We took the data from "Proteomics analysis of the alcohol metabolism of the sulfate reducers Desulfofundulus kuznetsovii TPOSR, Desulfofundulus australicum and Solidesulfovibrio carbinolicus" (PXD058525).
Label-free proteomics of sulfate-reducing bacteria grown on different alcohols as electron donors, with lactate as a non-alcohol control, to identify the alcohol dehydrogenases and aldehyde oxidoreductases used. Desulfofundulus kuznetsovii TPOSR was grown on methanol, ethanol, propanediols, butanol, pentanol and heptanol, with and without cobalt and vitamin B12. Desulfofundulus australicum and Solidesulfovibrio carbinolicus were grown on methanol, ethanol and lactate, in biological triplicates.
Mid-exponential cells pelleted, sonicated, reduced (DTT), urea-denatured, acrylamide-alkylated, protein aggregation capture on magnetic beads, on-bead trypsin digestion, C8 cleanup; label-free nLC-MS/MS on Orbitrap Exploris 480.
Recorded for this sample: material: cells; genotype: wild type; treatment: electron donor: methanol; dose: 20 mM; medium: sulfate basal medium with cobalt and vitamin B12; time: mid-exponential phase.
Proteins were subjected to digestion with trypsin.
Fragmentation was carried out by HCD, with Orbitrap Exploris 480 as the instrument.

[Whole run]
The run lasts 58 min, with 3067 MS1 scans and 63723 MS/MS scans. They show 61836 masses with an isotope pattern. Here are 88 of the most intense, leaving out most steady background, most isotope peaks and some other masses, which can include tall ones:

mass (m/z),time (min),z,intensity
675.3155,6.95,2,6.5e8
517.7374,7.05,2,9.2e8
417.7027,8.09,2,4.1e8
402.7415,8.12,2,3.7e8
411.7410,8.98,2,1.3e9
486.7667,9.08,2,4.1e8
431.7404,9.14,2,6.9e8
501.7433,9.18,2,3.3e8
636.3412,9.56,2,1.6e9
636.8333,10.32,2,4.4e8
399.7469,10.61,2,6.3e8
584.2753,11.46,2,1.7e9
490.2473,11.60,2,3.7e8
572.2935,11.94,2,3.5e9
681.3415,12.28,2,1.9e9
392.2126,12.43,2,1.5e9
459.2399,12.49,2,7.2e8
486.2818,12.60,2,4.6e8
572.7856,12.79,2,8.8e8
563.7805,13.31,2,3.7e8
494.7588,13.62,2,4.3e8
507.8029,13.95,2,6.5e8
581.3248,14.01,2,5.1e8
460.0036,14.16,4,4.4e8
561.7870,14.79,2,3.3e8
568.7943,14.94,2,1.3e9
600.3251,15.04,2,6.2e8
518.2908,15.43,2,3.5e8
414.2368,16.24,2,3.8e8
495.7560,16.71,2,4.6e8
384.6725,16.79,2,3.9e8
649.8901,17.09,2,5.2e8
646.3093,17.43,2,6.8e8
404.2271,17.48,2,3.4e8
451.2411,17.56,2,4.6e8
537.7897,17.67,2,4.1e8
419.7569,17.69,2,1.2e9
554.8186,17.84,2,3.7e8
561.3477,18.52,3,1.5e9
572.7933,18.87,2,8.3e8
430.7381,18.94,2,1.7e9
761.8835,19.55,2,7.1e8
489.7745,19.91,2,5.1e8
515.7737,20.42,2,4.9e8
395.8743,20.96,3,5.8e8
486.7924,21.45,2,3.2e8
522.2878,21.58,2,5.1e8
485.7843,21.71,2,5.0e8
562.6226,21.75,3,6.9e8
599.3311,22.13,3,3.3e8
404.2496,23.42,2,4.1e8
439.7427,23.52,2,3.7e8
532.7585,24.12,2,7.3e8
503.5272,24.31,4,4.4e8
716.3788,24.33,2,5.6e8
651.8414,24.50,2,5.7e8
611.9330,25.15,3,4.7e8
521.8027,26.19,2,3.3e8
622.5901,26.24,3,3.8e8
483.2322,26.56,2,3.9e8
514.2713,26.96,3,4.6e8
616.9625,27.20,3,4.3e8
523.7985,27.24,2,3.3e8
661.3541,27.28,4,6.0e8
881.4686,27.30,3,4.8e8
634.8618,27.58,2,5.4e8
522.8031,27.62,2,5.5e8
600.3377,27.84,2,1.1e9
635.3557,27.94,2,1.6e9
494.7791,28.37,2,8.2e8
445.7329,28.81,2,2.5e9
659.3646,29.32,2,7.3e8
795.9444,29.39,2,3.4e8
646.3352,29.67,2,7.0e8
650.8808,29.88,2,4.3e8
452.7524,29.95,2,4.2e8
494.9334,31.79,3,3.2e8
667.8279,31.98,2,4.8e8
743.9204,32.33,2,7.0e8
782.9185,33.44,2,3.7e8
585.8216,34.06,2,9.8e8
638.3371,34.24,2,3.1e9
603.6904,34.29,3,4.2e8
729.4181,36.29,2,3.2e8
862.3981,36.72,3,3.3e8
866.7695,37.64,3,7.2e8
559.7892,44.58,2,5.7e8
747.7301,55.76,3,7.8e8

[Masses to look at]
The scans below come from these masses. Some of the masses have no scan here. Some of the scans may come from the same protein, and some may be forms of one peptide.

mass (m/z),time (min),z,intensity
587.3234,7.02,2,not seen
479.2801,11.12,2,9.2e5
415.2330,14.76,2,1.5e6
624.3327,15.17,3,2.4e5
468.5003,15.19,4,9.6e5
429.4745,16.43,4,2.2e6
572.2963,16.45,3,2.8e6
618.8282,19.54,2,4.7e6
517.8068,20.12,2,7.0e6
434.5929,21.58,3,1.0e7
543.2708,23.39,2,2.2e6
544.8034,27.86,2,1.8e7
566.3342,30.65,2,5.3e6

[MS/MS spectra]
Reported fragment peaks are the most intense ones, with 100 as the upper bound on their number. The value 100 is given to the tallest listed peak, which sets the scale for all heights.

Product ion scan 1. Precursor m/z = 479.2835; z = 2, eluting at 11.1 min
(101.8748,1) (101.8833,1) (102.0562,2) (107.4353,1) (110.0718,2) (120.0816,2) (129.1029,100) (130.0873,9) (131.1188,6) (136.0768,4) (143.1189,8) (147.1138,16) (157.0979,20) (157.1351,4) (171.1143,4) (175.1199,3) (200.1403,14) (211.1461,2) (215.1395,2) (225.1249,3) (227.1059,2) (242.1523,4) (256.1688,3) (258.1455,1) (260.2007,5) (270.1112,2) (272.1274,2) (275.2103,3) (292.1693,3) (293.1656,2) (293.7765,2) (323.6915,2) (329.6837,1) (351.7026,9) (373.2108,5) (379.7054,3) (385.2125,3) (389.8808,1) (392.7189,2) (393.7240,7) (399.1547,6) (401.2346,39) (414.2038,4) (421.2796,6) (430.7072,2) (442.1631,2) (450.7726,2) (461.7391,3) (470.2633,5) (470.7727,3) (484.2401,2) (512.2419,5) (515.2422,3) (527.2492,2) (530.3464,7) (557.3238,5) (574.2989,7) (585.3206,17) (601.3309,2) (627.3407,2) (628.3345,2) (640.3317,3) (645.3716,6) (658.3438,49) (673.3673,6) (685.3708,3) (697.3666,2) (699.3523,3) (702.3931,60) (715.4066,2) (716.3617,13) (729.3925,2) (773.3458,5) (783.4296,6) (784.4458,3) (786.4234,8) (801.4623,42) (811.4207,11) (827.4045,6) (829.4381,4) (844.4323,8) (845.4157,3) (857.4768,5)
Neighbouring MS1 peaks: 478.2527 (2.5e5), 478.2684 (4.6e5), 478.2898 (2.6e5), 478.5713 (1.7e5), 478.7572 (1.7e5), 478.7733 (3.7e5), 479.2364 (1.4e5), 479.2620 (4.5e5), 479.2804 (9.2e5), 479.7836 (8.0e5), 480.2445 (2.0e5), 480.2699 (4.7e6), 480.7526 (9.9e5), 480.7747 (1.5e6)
Marked peaks: 147.1138 (y1 +K); 530.3464 (y4 +NLR); 645.3716 (y5 +D); 702.3931 (y6 +G); 351.7026 (y6^2); 801.4623 (y7 +V); 401.2346 (y7^2); 450.7726 (y8^2 +V); 157.0979 (b2 +GV); 256.1688 (b3 +V); 130.0873 (y1-17); 685.3708 (y6-17); 392.7189 (y7-17^2); 129.1029 (a2); 272.1274 (internal VGD)
Best match: GVVGDNLRK (confidence 85%)
Source protein: Universal stress protein (C3Y92_14615, A0A4P6I3D2, Solidesulfovibrio carbinolicus)

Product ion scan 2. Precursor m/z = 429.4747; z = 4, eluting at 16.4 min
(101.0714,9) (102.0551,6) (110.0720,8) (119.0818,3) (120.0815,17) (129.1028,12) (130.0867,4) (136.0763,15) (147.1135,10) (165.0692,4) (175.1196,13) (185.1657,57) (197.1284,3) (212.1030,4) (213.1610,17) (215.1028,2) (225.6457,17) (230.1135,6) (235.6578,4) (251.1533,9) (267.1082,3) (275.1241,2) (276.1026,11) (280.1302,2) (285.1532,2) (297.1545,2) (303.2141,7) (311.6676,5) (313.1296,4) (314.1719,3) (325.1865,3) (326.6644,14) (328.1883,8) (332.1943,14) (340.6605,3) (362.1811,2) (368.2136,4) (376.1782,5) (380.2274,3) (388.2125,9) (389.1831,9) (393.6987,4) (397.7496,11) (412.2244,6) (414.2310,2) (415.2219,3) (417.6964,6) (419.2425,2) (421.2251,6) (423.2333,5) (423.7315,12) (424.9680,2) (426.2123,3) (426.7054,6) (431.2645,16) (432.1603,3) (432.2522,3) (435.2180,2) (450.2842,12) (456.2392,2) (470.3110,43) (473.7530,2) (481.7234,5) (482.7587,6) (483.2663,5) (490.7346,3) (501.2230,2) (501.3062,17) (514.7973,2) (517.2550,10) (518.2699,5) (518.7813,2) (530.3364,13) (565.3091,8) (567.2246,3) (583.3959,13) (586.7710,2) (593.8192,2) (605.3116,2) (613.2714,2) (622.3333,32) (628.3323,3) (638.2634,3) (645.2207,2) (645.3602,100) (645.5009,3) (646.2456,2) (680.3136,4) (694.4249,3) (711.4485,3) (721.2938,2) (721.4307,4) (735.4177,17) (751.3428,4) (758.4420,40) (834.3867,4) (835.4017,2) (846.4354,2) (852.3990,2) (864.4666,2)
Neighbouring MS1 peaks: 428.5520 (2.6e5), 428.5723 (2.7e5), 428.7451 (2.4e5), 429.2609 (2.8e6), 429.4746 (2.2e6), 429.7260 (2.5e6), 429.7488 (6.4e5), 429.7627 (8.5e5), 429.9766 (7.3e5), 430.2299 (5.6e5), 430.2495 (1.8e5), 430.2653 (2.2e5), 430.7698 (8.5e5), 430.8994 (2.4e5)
Marked peaks: 175.1196 (y1 +R); 303.2141 (y2 +K); 450.2842 (y3 +F); 225.6457 (y3^2); 565.3091 (y4 +D); 622.3333 (y5 +G); 311.6676 (y5^2); 735.4177 (y6 +L); 368.2136 (y6^2); 482.7587 (y8^2 +TQ); 251.1533 (b2 +LH); 388.2125 (b3 +H); 517.2550 (b4 +E); 680.3136 (b5 +Y); 340.6605 (b5^2); 751.3428 (b6 +A); 376.1782 (b6^2); 852.3990 (b7 +T); 426.7054 (b7^2); 490.7346 (b8^2 +Q); 605.3116 (y5-17); 846.4354 (y7-17); 423.2333 (y7-18^2); 423.7315 (y7-17^2); 473.7530 (y8-18^2); 834.3867 (b7-18); 417.6964 (b7-18^2); 481.7234 (b8-18^2); 424.9680 (parent-18^4); 101.0714 (imm Q); 102.0551 (imm E); 110.0720 (imm H); 120.0815 (imm F); 136.0763 (imm Y)
Best match: LHHEYATQLGDFKR (confidence 99%)
Source protein: Universal stress protein (C3Y92_14615, A0A4P6I3D2, Solidesulfovibrio carbinolicus)
Likely co-fragmented peptide: VLDVVGQK (2+), giving 147.1135 (y1); 213.1610 (b2); 328.1883 (b3); 332.1943 (y3); 431.2645 (y4); 645.3602 (y6); 758.4420 (y7)

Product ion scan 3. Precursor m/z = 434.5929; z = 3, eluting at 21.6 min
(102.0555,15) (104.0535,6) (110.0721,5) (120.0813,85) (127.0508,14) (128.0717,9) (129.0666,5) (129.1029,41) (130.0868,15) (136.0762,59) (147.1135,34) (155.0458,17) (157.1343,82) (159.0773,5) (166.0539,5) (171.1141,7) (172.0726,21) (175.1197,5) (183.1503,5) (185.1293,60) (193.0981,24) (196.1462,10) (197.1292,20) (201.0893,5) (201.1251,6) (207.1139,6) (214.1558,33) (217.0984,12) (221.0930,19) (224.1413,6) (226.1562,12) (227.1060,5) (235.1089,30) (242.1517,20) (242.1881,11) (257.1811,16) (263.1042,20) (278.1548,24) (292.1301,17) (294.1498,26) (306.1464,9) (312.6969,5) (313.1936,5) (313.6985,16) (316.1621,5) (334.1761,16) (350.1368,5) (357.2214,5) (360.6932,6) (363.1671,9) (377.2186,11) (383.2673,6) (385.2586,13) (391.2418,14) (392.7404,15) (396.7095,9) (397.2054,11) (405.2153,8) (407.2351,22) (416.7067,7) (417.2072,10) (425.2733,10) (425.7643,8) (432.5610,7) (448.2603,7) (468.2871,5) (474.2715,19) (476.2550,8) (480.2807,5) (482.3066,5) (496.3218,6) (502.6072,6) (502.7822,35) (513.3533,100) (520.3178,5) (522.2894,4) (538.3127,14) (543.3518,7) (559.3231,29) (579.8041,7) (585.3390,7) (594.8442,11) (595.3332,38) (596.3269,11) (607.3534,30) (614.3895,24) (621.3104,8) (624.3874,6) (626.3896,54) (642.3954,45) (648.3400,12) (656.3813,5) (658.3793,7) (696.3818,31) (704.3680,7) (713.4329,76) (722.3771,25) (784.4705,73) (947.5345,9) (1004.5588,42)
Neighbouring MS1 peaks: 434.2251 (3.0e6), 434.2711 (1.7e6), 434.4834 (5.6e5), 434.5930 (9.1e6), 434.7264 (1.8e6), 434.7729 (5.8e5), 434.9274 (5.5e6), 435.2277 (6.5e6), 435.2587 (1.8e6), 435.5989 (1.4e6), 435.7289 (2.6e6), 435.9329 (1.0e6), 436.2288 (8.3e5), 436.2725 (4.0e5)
Marked peaks: 147.1135 (y1 +K); 513.3533 (y4 +PIR); 257.1811 (y4^2); 642.3954 (y5 +E); 713.4329 (y6 +A); 357.2214 (y6^2); 784.4705 (y7 +A); 392.7404 (y7^2); 947.5345 (y8 +Y); 474.2715 (y8^2); 1004.5588 (y9 +G); 502.7822 (y9^2); 559.3231 (y10^2 +L); 594.8442 (y11^2 +A); 185.1293 (b2 +LA); 129.1029 (y1-18); 130.0868 (y1-17); 496.3218 (y4-17); 624.3874 (y5-18); 312.6969 (y5-18^2); 157.1343 (a2); 171.1141 (internal LG); 193.0981 (internal GY-28); 201.0893 (internal AE); 207.1139 (internal YA-28); 221.0930 (internal GY); 227.1060 (internal EP); 235.1089 (internal YA); 242.1517 (internal ALG); 292.1301 (internal GYA); 306.1464 (internal YAA); 334.1761 (internal LGY); 363.1671 (internal GYAA); 405.2153 (internal ALGY); 102.0555 (imm E); 136.0762 (imm Y)
Best match: LALGYAAEPIRK (confidence 99%)
Source protein: Enoyl-[acyl-carrier-protein] reductase [NADH] (C3Y92_12170, A0A4P6HMS4, Solidesulfovibrio carbinolicus)
Likely co-fragmented peptide: FDSIIKM(+15.99) (2+), giving 166.0539 (y1); 263.1042 (b2); 294.1498 (y2); 350.1368 (b3); 407.2351 (y3); 520.3178 (y4); 607.3534 (y5); 722.3771 (y6)

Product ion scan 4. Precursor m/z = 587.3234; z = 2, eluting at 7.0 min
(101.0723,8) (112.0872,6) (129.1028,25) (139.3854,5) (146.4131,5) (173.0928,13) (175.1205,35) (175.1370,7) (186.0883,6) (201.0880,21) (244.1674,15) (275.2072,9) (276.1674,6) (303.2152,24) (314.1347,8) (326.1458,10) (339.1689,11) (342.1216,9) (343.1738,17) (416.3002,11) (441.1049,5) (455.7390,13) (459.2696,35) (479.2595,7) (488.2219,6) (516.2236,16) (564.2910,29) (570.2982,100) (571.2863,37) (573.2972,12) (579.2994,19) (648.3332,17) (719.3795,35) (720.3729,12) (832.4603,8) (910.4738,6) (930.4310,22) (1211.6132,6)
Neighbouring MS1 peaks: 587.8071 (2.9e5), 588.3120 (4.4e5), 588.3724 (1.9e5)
Marked peaks: -
Best match: none found

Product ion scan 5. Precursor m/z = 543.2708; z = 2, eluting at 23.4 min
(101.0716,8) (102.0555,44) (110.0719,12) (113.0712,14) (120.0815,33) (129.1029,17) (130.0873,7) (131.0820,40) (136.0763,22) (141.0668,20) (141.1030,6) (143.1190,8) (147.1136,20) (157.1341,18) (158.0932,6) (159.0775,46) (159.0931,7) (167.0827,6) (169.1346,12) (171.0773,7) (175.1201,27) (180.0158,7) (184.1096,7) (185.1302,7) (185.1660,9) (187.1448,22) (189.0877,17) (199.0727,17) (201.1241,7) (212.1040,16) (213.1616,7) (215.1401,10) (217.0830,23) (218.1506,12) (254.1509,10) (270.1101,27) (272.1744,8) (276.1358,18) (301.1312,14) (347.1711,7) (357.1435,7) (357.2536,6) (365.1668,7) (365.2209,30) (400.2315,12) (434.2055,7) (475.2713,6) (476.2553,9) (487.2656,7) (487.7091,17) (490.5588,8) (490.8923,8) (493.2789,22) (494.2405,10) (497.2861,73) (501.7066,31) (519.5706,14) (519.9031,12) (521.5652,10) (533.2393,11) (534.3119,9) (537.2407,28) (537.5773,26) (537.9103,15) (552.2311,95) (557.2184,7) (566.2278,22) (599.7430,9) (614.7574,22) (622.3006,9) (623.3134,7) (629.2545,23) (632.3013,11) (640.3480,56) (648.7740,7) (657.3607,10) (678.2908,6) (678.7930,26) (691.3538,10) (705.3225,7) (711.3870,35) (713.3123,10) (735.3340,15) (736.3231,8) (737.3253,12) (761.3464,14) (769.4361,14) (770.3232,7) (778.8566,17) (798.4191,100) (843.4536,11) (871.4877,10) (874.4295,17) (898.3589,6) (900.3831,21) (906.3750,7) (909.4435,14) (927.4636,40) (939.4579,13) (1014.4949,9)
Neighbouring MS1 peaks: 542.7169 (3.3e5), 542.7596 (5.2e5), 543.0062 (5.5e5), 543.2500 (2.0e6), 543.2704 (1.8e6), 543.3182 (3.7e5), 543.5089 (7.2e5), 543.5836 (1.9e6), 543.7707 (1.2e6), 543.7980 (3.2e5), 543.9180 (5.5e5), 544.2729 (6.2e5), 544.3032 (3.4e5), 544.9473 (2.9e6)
Marked peaks: 147.1136 (y1 +K); 218.1506 (y2 +A); 365.2209 (y3 +F); 493.2789 (y4 +Q); 640.3480 (y5 +F); 711.3870 (y6 +A); 798.4191 (y7 +S); 927.4636 (y8 +E); 1014.4949 (y9 +S); 159.0775 (b2 +AS); 129.1029 (y1-18); 130.0873 (y1-17); 201.1241 (y2-17); 475.2713 (y4-18); 476.2553 (y4-17); 909.4435 (y8-18); 141.0668 (b2-18); 270.1101 (b3-18); 357.1435 (b4-18); 131.0820 (a2); 347.1711 (internal AFQ); 434.2055 (internal SAFQ); 494.2405 (internal AFQF); 101.0716 (imm Q); 102.0555 (imm E); 120.0815 (imm F)
Best match: ASESAFQFAK (confidence 99%)
Source protein: Universal stress protein (C3Y92_14615, A0A4P6I3D2, Solidesulfovibrio carbinolicus)

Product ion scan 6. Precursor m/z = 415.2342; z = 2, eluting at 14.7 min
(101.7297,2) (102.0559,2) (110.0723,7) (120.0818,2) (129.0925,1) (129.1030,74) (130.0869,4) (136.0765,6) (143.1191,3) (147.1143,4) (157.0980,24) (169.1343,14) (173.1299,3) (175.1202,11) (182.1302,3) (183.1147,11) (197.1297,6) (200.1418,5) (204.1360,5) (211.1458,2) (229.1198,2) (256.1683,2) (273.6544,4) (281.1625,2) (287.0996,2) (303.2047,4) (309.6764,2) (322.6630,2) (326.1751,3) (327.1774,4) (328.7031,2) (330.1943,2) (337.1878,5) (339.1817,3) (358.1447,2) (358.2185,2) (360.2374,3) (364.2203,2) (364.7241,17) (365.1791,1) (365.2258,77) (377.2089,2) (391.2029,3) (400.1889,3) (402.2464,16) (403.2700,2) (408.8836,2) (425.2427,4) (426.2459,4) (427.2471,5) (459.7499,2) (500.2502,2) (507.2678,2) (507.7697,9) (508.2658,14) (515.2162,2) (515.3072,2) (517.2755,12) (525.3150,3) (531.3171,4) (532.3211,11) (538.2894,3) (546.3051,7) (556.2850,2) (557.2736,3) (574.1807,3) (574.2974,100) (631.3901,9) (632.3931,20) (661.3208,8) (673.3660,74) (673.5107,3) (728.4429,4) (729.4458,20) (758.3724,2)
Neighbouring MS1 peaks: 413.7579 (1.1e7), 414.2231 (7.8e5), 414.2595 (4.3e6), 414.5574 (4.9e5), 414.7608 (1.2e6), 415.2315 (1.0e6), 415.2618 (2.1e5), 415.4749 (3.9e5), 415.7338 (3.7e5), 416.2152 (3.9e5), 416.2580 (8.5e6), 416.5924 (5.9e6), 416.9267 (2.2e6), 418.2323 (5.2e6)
Relative to scan 1, this peptide measures about 128.10 Da lighter. Shared peaks include that scan's b2 and b3. Shifted by that mass, divided by the ion's charge: that scan's y4 to 402.2464 (y3 here), y5 to 517.2755 (y4 here), y6 to 574.2974 (y5 here), y7 to 673.3660 (y6 here), y7^2 to 337.1878 (y6^2 here).
Marked peaks: 175.1202 (y1 +R); 402.2464 (y3 +NL); 517.2755 (y4 +D); 574.2974 (y5 +G); 673.3660 (y6 +V); 337.1878 (y6^2); 157.0980 (b2 +GV); 256.1683 (b3 +V); 500.2502 (y4-17); 556.2850 (y5-18); 557.2736 (y5-17); 129.1030 (a2); 287.0996 (internal GDN)
Best match: GVVGDNLR (confidence 98%)
Source protein: Universal stress protein (C3Y92_14615, A0A4P6I3D2, Solidesulfovibrio carbinolicus)

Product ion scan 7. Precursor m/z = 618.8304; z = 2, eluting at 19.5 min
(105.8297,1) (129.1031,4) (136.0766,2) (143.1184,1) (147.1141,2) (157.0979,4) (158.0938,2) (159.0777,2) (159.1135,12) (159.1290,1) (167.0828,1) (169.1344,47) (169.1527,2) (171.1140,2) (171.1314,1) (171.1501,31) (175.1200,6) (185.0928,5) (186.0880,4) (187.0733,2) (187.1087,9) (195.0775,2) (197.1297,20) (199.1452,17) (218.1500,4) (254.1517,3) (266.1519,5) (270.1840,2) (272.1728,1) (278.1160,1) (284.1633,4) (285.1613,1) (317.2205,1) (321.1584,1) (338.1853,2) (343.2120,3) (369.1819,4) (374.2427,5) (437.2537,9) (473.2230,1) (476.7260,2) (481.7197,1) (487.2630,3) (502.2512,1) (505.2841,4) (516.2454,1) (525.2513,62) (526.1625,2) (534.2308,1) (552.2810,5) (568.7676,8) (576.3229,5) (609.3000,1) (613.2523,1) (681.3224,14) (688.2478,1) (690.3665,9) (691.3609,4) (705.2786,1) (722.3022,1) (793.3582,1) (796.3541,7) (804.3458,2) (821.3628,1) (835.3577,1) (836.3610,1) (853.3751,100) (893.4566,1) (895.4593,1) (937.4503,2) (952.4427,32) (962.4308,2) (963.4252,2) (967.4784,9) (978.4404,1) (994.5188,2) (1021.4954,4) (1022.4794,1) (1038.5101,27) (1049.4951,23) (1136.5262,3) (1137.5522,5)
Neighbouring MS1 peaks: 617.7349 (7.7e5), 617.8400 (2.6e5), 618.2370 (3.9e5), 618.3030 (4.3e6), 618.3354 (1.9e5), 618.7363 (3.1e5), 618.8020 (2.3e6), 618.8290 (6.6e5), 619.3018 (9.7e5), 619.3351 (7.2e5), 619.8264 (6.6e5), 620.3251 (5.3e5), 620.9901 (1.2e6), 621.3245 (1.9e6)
Marked peaks: 147.1141 (y1 +K); 218.1500 (y2 +A); 317.2205 (y3 +V); 374.2427 (y4 +G); 505.2841 (y5 +M); 576.3229 (y6 +A); 690.3665 (y7 +N); 967.4784 (y9 +NY); 1038.5101 (y10 +A); 199.1452 (b2 +VV); 270.1840 (b3 +A); 129.1031 (y1-18); 1021.4954 (y10-17); 171.1501 (a2); 136.0766 (imm Y)
Best match: VVANYNAMGVAK (confidence 99%)
Source protein: Enoyl-[acyl-carrier-protein] reductase [NADH] (C3Y92_12170, A0A4P6HMS4, Solidesulfovibrio carbinolicus)
Likely co-fragmented peptide: VSPVGDEDVYR (2+), giving 175.1200 (y1); 187.1087 (b2); 284.1633 (b3); 338.1853 (y2); 437.2537 (y3); 552.2810 (y4); 681.3224 (y5); 796.3541 (y6); 853.3751 (y7); 952.4427 (y8); 1049.4951 (y9); 1136.5262 (y10)

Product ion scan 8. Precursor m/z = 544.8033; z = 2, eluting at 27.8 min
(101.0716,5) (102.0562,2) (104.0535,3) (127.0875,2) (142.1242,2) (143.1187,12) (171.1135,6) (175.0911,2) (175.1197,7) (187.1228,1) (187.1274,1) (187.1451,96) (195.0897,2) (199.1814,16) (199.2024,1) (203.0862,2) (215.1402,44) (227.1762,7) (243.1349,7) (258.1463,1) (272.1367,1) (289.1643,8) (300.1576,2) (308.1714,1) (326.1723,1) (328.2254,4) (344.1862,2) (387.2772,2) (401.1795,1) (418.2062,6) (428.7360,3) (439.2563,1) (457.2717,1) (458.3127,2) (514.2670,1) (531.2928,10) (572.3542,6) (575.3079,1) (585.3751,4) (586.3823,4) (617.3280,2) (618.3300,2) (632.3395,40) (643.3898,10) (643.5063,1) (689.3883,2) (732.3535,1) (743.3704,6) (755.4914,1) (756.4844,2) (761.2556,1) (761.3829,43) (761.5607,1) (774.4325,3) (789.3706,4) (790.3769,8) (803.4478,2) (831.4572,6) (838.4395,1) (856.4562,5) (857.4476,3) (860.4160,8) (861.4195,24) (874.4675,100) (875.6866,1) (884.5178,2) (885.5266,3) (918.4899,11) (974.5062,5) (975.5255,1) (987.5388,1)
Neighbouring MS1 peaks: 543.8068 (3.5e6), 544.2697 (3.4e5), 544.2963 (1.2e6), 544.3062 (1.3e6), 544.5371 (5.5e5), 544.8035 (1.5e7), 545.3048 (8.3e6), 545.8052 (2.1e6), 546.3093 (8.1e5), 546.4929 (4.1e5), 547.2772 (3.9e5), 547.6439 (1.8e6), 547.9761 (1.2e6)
Marked peaks: 175.1197 (y1 +R); 289.1643 (y2 +N); 418.2062 (y3 +E); 531.2928 (y4 +I); 632.3395 (y5 +T); 761.3829 (y6 +E); 874.4675 (y7 +L); 215.1402 (b2 +TI); 328.2254 (b3 +L); 457.2717 (b4 +E); 272.1367 (y2-17); 401.1795 (y3-17); 514.2670 (y4-17); 743.3704 (y6-18); 856.4562 (y7-18); 857.4476 (y7-17); 428.7360 (y7-18^2); 439.2563 (b4-18); 187.1451 (a2); 199.1814 (internal IL-28); 227.1762 (internal IL); 243.1349 (internal LE); 326.1723 (internal LET-18); 344.1862 (internal LET); 102.0562 (imm E)
Best match: TILETIENR (confidence 99%)
Source protein: Enoyl-[acyl-carrier-protein] reductase [NADH] (C3Y92_12170, A0A4P6HMS4, Solidesulfovibrio carbinolicus)

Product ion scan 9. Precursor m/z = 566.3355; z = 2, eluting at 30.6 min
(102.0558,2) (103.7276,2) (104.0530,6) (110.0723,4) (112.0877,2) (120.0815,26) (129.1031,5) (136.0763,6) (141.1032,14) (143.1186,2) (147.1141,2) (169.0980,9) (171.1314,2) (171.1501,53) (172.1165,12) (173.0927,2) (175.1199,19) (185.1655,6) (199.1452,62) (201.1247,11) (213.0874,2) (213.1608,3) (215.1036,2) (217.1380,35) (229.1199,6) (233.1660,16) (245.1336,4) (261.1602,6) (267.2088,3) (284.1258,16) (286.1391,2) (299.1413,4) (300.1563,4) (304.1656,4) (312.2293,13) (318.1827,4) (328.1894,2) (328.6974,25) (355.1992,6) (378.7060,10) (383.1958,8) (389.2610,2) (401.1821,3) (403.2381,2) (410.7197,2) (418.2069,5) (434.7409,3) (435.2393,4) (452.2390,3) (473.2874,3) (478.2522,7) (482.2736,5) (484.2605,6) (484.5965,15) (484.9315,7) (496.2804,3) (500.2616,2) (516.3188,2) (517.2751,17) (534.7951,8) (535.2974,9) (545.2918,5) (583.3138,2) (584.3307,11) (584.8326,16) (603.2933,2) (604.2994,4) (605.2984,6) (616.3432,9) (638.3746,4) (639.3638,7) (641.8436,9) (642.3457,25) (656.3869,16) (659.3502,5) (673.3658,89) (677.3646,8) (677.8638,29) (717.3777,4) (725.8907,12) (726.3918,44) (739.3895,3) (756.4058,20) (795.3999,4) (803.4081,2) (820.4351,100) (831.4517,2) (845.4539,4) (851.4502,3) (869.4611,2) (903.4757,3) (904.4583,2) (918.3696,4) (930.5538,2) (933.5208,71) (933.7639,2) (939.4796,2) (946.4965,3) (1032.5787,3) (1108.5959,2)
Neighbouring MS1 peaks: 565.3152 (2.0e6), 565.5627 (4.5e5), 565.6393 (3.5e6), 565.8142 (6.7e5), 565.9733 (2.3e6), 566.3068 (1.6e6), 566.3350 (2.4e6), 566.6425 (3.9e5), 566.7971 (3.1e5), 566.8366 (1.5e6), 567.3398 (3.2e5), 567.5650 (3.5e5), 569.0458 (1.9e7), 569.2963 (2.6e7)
Marked peaks: 175.1199 (y1 +R); 304.1656 (y2 +E); 418.2069 (y3 +N); 517.2751 (y4 +V); 616.3432 (y5 +V); 673.3658 (y6 +G); 820.4351 (y7 +F); 410.7197 (y7^2); 933.5208 (y8 +I); 1032.5787 (y9 +V); 199.1452 (b2 +VV); 312.2293 (b3 +I); 516.3188 (b5 +FG); 401.1821 (y3-17); 803.4081 (y7-17); 171.1501 (a2); 185.1655 (internal VI-28); 213.1608 (internal VI); 233.1660 (internal IF-28); 261.1602 (internal IF); 318.1827 (internal IFG); 403.2381 (internal FGVV); 102.0558 (imm E); 112.0877 (imm R-17); 120.0815 (imm F)
Best match: VVIFGVVNER (confidence 99%)
Source protein: Enoyl-[acyl-carrier-protein] reductase [NADH] (C3Y92_12170, A0A4P6HMS4, Solidesulfovibrio carbinolicus)
Likely co-fragmented peptide: DIFPADLGQR (2+), giving 229.1199 (b2); 473.2874 (y4); 659.3502 (y6); 756.4058 (y7); 903.4757 (y8)

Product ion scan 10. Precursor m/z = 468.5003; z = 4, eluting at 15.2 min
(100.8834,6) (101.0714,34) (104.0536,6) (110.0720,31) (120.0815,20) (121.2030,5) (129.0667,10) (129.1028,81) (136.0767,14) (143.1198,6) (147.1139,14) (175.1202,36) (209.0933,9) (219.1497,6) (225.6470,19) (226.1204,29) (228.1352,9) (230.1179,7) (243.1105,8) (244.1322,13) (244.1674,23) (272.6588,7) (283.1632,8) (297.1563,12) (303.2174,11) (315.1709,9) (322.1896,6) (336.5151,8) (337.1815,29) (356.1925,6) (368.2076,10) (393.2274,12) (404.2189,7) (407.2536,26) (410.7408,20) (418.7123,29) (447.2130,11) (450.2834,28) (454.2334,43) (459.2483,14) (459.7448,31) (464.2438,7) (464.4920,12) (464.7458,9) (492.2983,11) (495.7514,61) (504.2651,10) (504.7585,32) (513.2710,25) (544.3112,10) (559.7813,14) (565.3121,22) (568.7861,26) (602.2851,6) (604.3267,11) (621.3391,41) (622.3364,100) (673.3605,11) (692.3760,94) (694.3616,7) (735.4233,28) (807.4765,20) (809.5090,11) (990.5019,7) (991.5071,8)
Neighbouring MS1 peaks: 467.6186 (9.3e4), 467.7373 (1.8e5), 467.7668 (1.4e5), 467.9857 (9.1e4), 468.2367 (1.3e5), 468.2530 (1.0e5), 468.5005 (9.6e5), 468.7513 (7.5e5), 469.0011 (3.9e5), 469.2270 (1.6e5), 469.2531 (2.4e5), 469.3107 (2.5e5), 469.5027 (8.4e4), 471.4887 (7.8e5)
Relative to scan 2, this peptide measures about 156.10 Da heavier. Shared peaks include scan 2's y1, y2, y3, y3^2, y4, y5, y6 and y6^2. Shifted by that mass, divided by the ion's charge: that scan's b2 to 407.2536 (b3 here), b3 to 544.3112 (b4 here), b4 to 673.3605 (b5 here), b5^2 to 418.7123 (b6^2 here), b6^2 to 454.2334 (b7^2 here).
Marked peaks: 175.1202 (y1 +R); 303.2174 (y2 +K); 450.2834 (y3 +F); 225.6470 (y3^2); 565.3121 (y4 +D); 283.1632 (y4^2); 622.3364 (y5 +G); 735.4233 (y6 +L); 368.2076 (y6^2); 407.2536 (b3 +RLH); 544.3112 (b4 +H); 272.6588 (b4^2); 673.3605 (b5 +E); 337.1815 (b5^2); 418.7123 (b6^2 +Y); 454.2334 (b7^2 +A); 504.7585 (b8^2 +T); 568.7861 (b9^2 +Q); 604.3267 (y5-18); 990.5019 (b8-18); 495.7514 (b8-18^2); 559.7813 (b9-18^2); 464.2438 (parent-17^4); 101.0714 (imm Q); 110.0720 (imm H); 120.0815 (imm F); 136.0767 (imm Y); 464.4920 (parent-17^4 13C); 464.7458 (parent-17^4 13C2); 991.5071 (b8-18 13C)
Best match: RLHHEYATQLGDFKR (confidence 99%)
Source protein: Universal stress protein (C3Y92_14615, A0A4P6I3D2, Solidesulfovibrio carbinolicus)

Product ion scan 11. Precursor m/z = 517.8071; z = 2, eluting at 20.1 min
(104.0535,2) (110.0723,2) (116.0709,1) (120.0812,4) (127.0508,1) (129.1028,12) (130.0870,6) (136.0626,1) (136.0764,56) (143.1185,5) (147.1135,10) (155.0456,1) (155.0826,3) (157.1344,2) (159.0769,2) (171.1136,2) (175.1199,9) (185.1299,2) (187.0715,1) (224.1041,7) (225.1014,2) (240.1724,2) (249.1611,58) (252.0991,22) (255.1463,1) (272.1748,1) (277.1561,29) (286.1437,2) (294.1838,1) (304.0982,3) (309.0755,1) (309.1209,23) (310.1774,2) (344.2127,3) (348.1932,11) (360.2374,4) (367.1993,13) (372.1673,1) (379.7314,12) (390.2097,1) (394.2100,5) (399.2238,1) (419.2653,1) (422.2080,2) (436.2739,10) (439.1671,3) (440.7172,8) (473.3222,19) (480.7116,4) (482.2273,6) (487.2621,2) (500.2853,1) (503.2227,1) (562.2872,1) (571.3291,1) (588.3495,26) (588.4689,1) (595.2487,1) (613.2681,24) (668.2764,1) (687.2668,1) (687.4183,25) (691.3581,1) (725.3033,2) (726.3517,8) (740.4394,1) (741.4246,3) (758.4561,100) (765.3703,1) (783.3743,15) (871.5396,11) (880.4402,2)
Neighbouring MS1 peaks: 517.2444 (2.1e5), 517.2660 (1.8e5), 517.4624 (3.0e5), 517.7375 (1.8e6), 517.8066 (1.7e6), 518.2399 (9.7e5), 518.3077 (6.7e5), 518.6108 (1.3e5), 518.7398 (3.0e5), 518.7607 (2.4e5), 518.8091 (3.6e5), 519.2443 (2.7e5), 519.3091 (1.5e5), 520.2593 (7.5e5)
Marked peaks: 175.1199 (y1 +R); 360.2374 (y3 +GK); 473.3222 (y4 +L); 588.3495 (y5 +D); 687.4183 (y6 +V); 344.2127 (y6^2); 758.4561 (y7 +A); 379.7314 (y7^2); 871.5396 (y8 +L); 436.2739 (y8^2); 277.1561 (b2 +YL); 348.1932 (b3 +A); 562.2872 (b5 +VD); 740.4394 (y7-18); 741.4246 (y7-17); 249.1611 (a2); 143.1185 (internal AV-28); 157.1344 (internal LA-28); 171.1136 (internal AV); 185.1299 (internal LA); 286.1437 (internal AVD); 399.2238 (internal LAVD); 136.0764 (imm Y)
Best match: YLAVDLGKR (confidence 99%)
Source protein: Enoyl-[acyl-carrier-protein] reductase [NADH] (C3Y92_12170, A0A4P6HMS4, Solidesulfovibrio carbinolicus)

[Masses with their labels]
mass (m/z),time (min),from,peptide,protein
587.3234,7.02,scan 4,unassigned,-
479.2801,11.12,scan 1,GVVGDNLRK,Universal stress protein (A0A4P6I3D2)
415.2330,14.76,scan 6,GVVGDNLR,Universal stress protein (A0A4P6I3D2)
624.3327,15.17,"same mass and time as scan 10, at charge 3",RLHHEYATQLGDFKR,Universal stress protein (A0A4P6I3D2)
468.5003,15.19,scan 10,RLHHEYATQLGDFKR,Universal stress protein (A0A4P6I3D2)
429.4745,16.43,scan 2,LHHEYATQLGDFKR,Universal stress protein (A0A4P6I3D2)
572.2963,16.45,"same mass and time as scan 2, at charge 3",LHHEYATQLGDFKR,Universal stress protein (A0A4P6I3D2)
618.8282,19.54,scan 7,VVANYNAMGVAK,Enoyl-[acyl-carrier-protein] reductase [NADH] (A0A4P6HMS4)
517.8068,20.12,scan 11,YLAVDLGKR,Enoyl-[acyl-carrier-protein] reductase [NADH] (A0A4P6HMS4)
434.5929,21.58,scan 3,LALGYAAEPIRK,Enoyl-[acyl-carrier-protein] reductase [NADH] (A0A4P6HMS4)
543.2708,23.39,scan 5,ASESAFQFAK,Universal stress protein (A0A4P6I3D2)
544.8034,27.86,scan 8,TILETIENR,Enoyl-[acyl-carrier-protein] reductase [NADH] (A0A4P6HMS4)
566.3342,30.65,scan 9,VVIFGVVNER,Enoyl-[acyl-carrier-protein] reductase [NADH] (A0A4P6HMS4)

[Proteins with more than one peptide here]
- Scans 1, 2, 5, 6 and 10: 5 peptides of Universal stress protein (C3Y92_14615, A0A4P6I3D2, Solidesulfovibrio carbinolicus). These scans cover residues 129-137, 172-181 and 223-237 of its 309 residues.
- Scans 3, 7, 8, 9 and 11: 5 peptides of Enoyl-[acyl-carrier-protein] reductase [NADH] (C3Y92_12170, A0A4P6HMS4, Solidesulfovibrio carbinolicus). These scans cover residues 8-17, 34-45, 150-161, 170-178 and 203-211 of its 254 residues.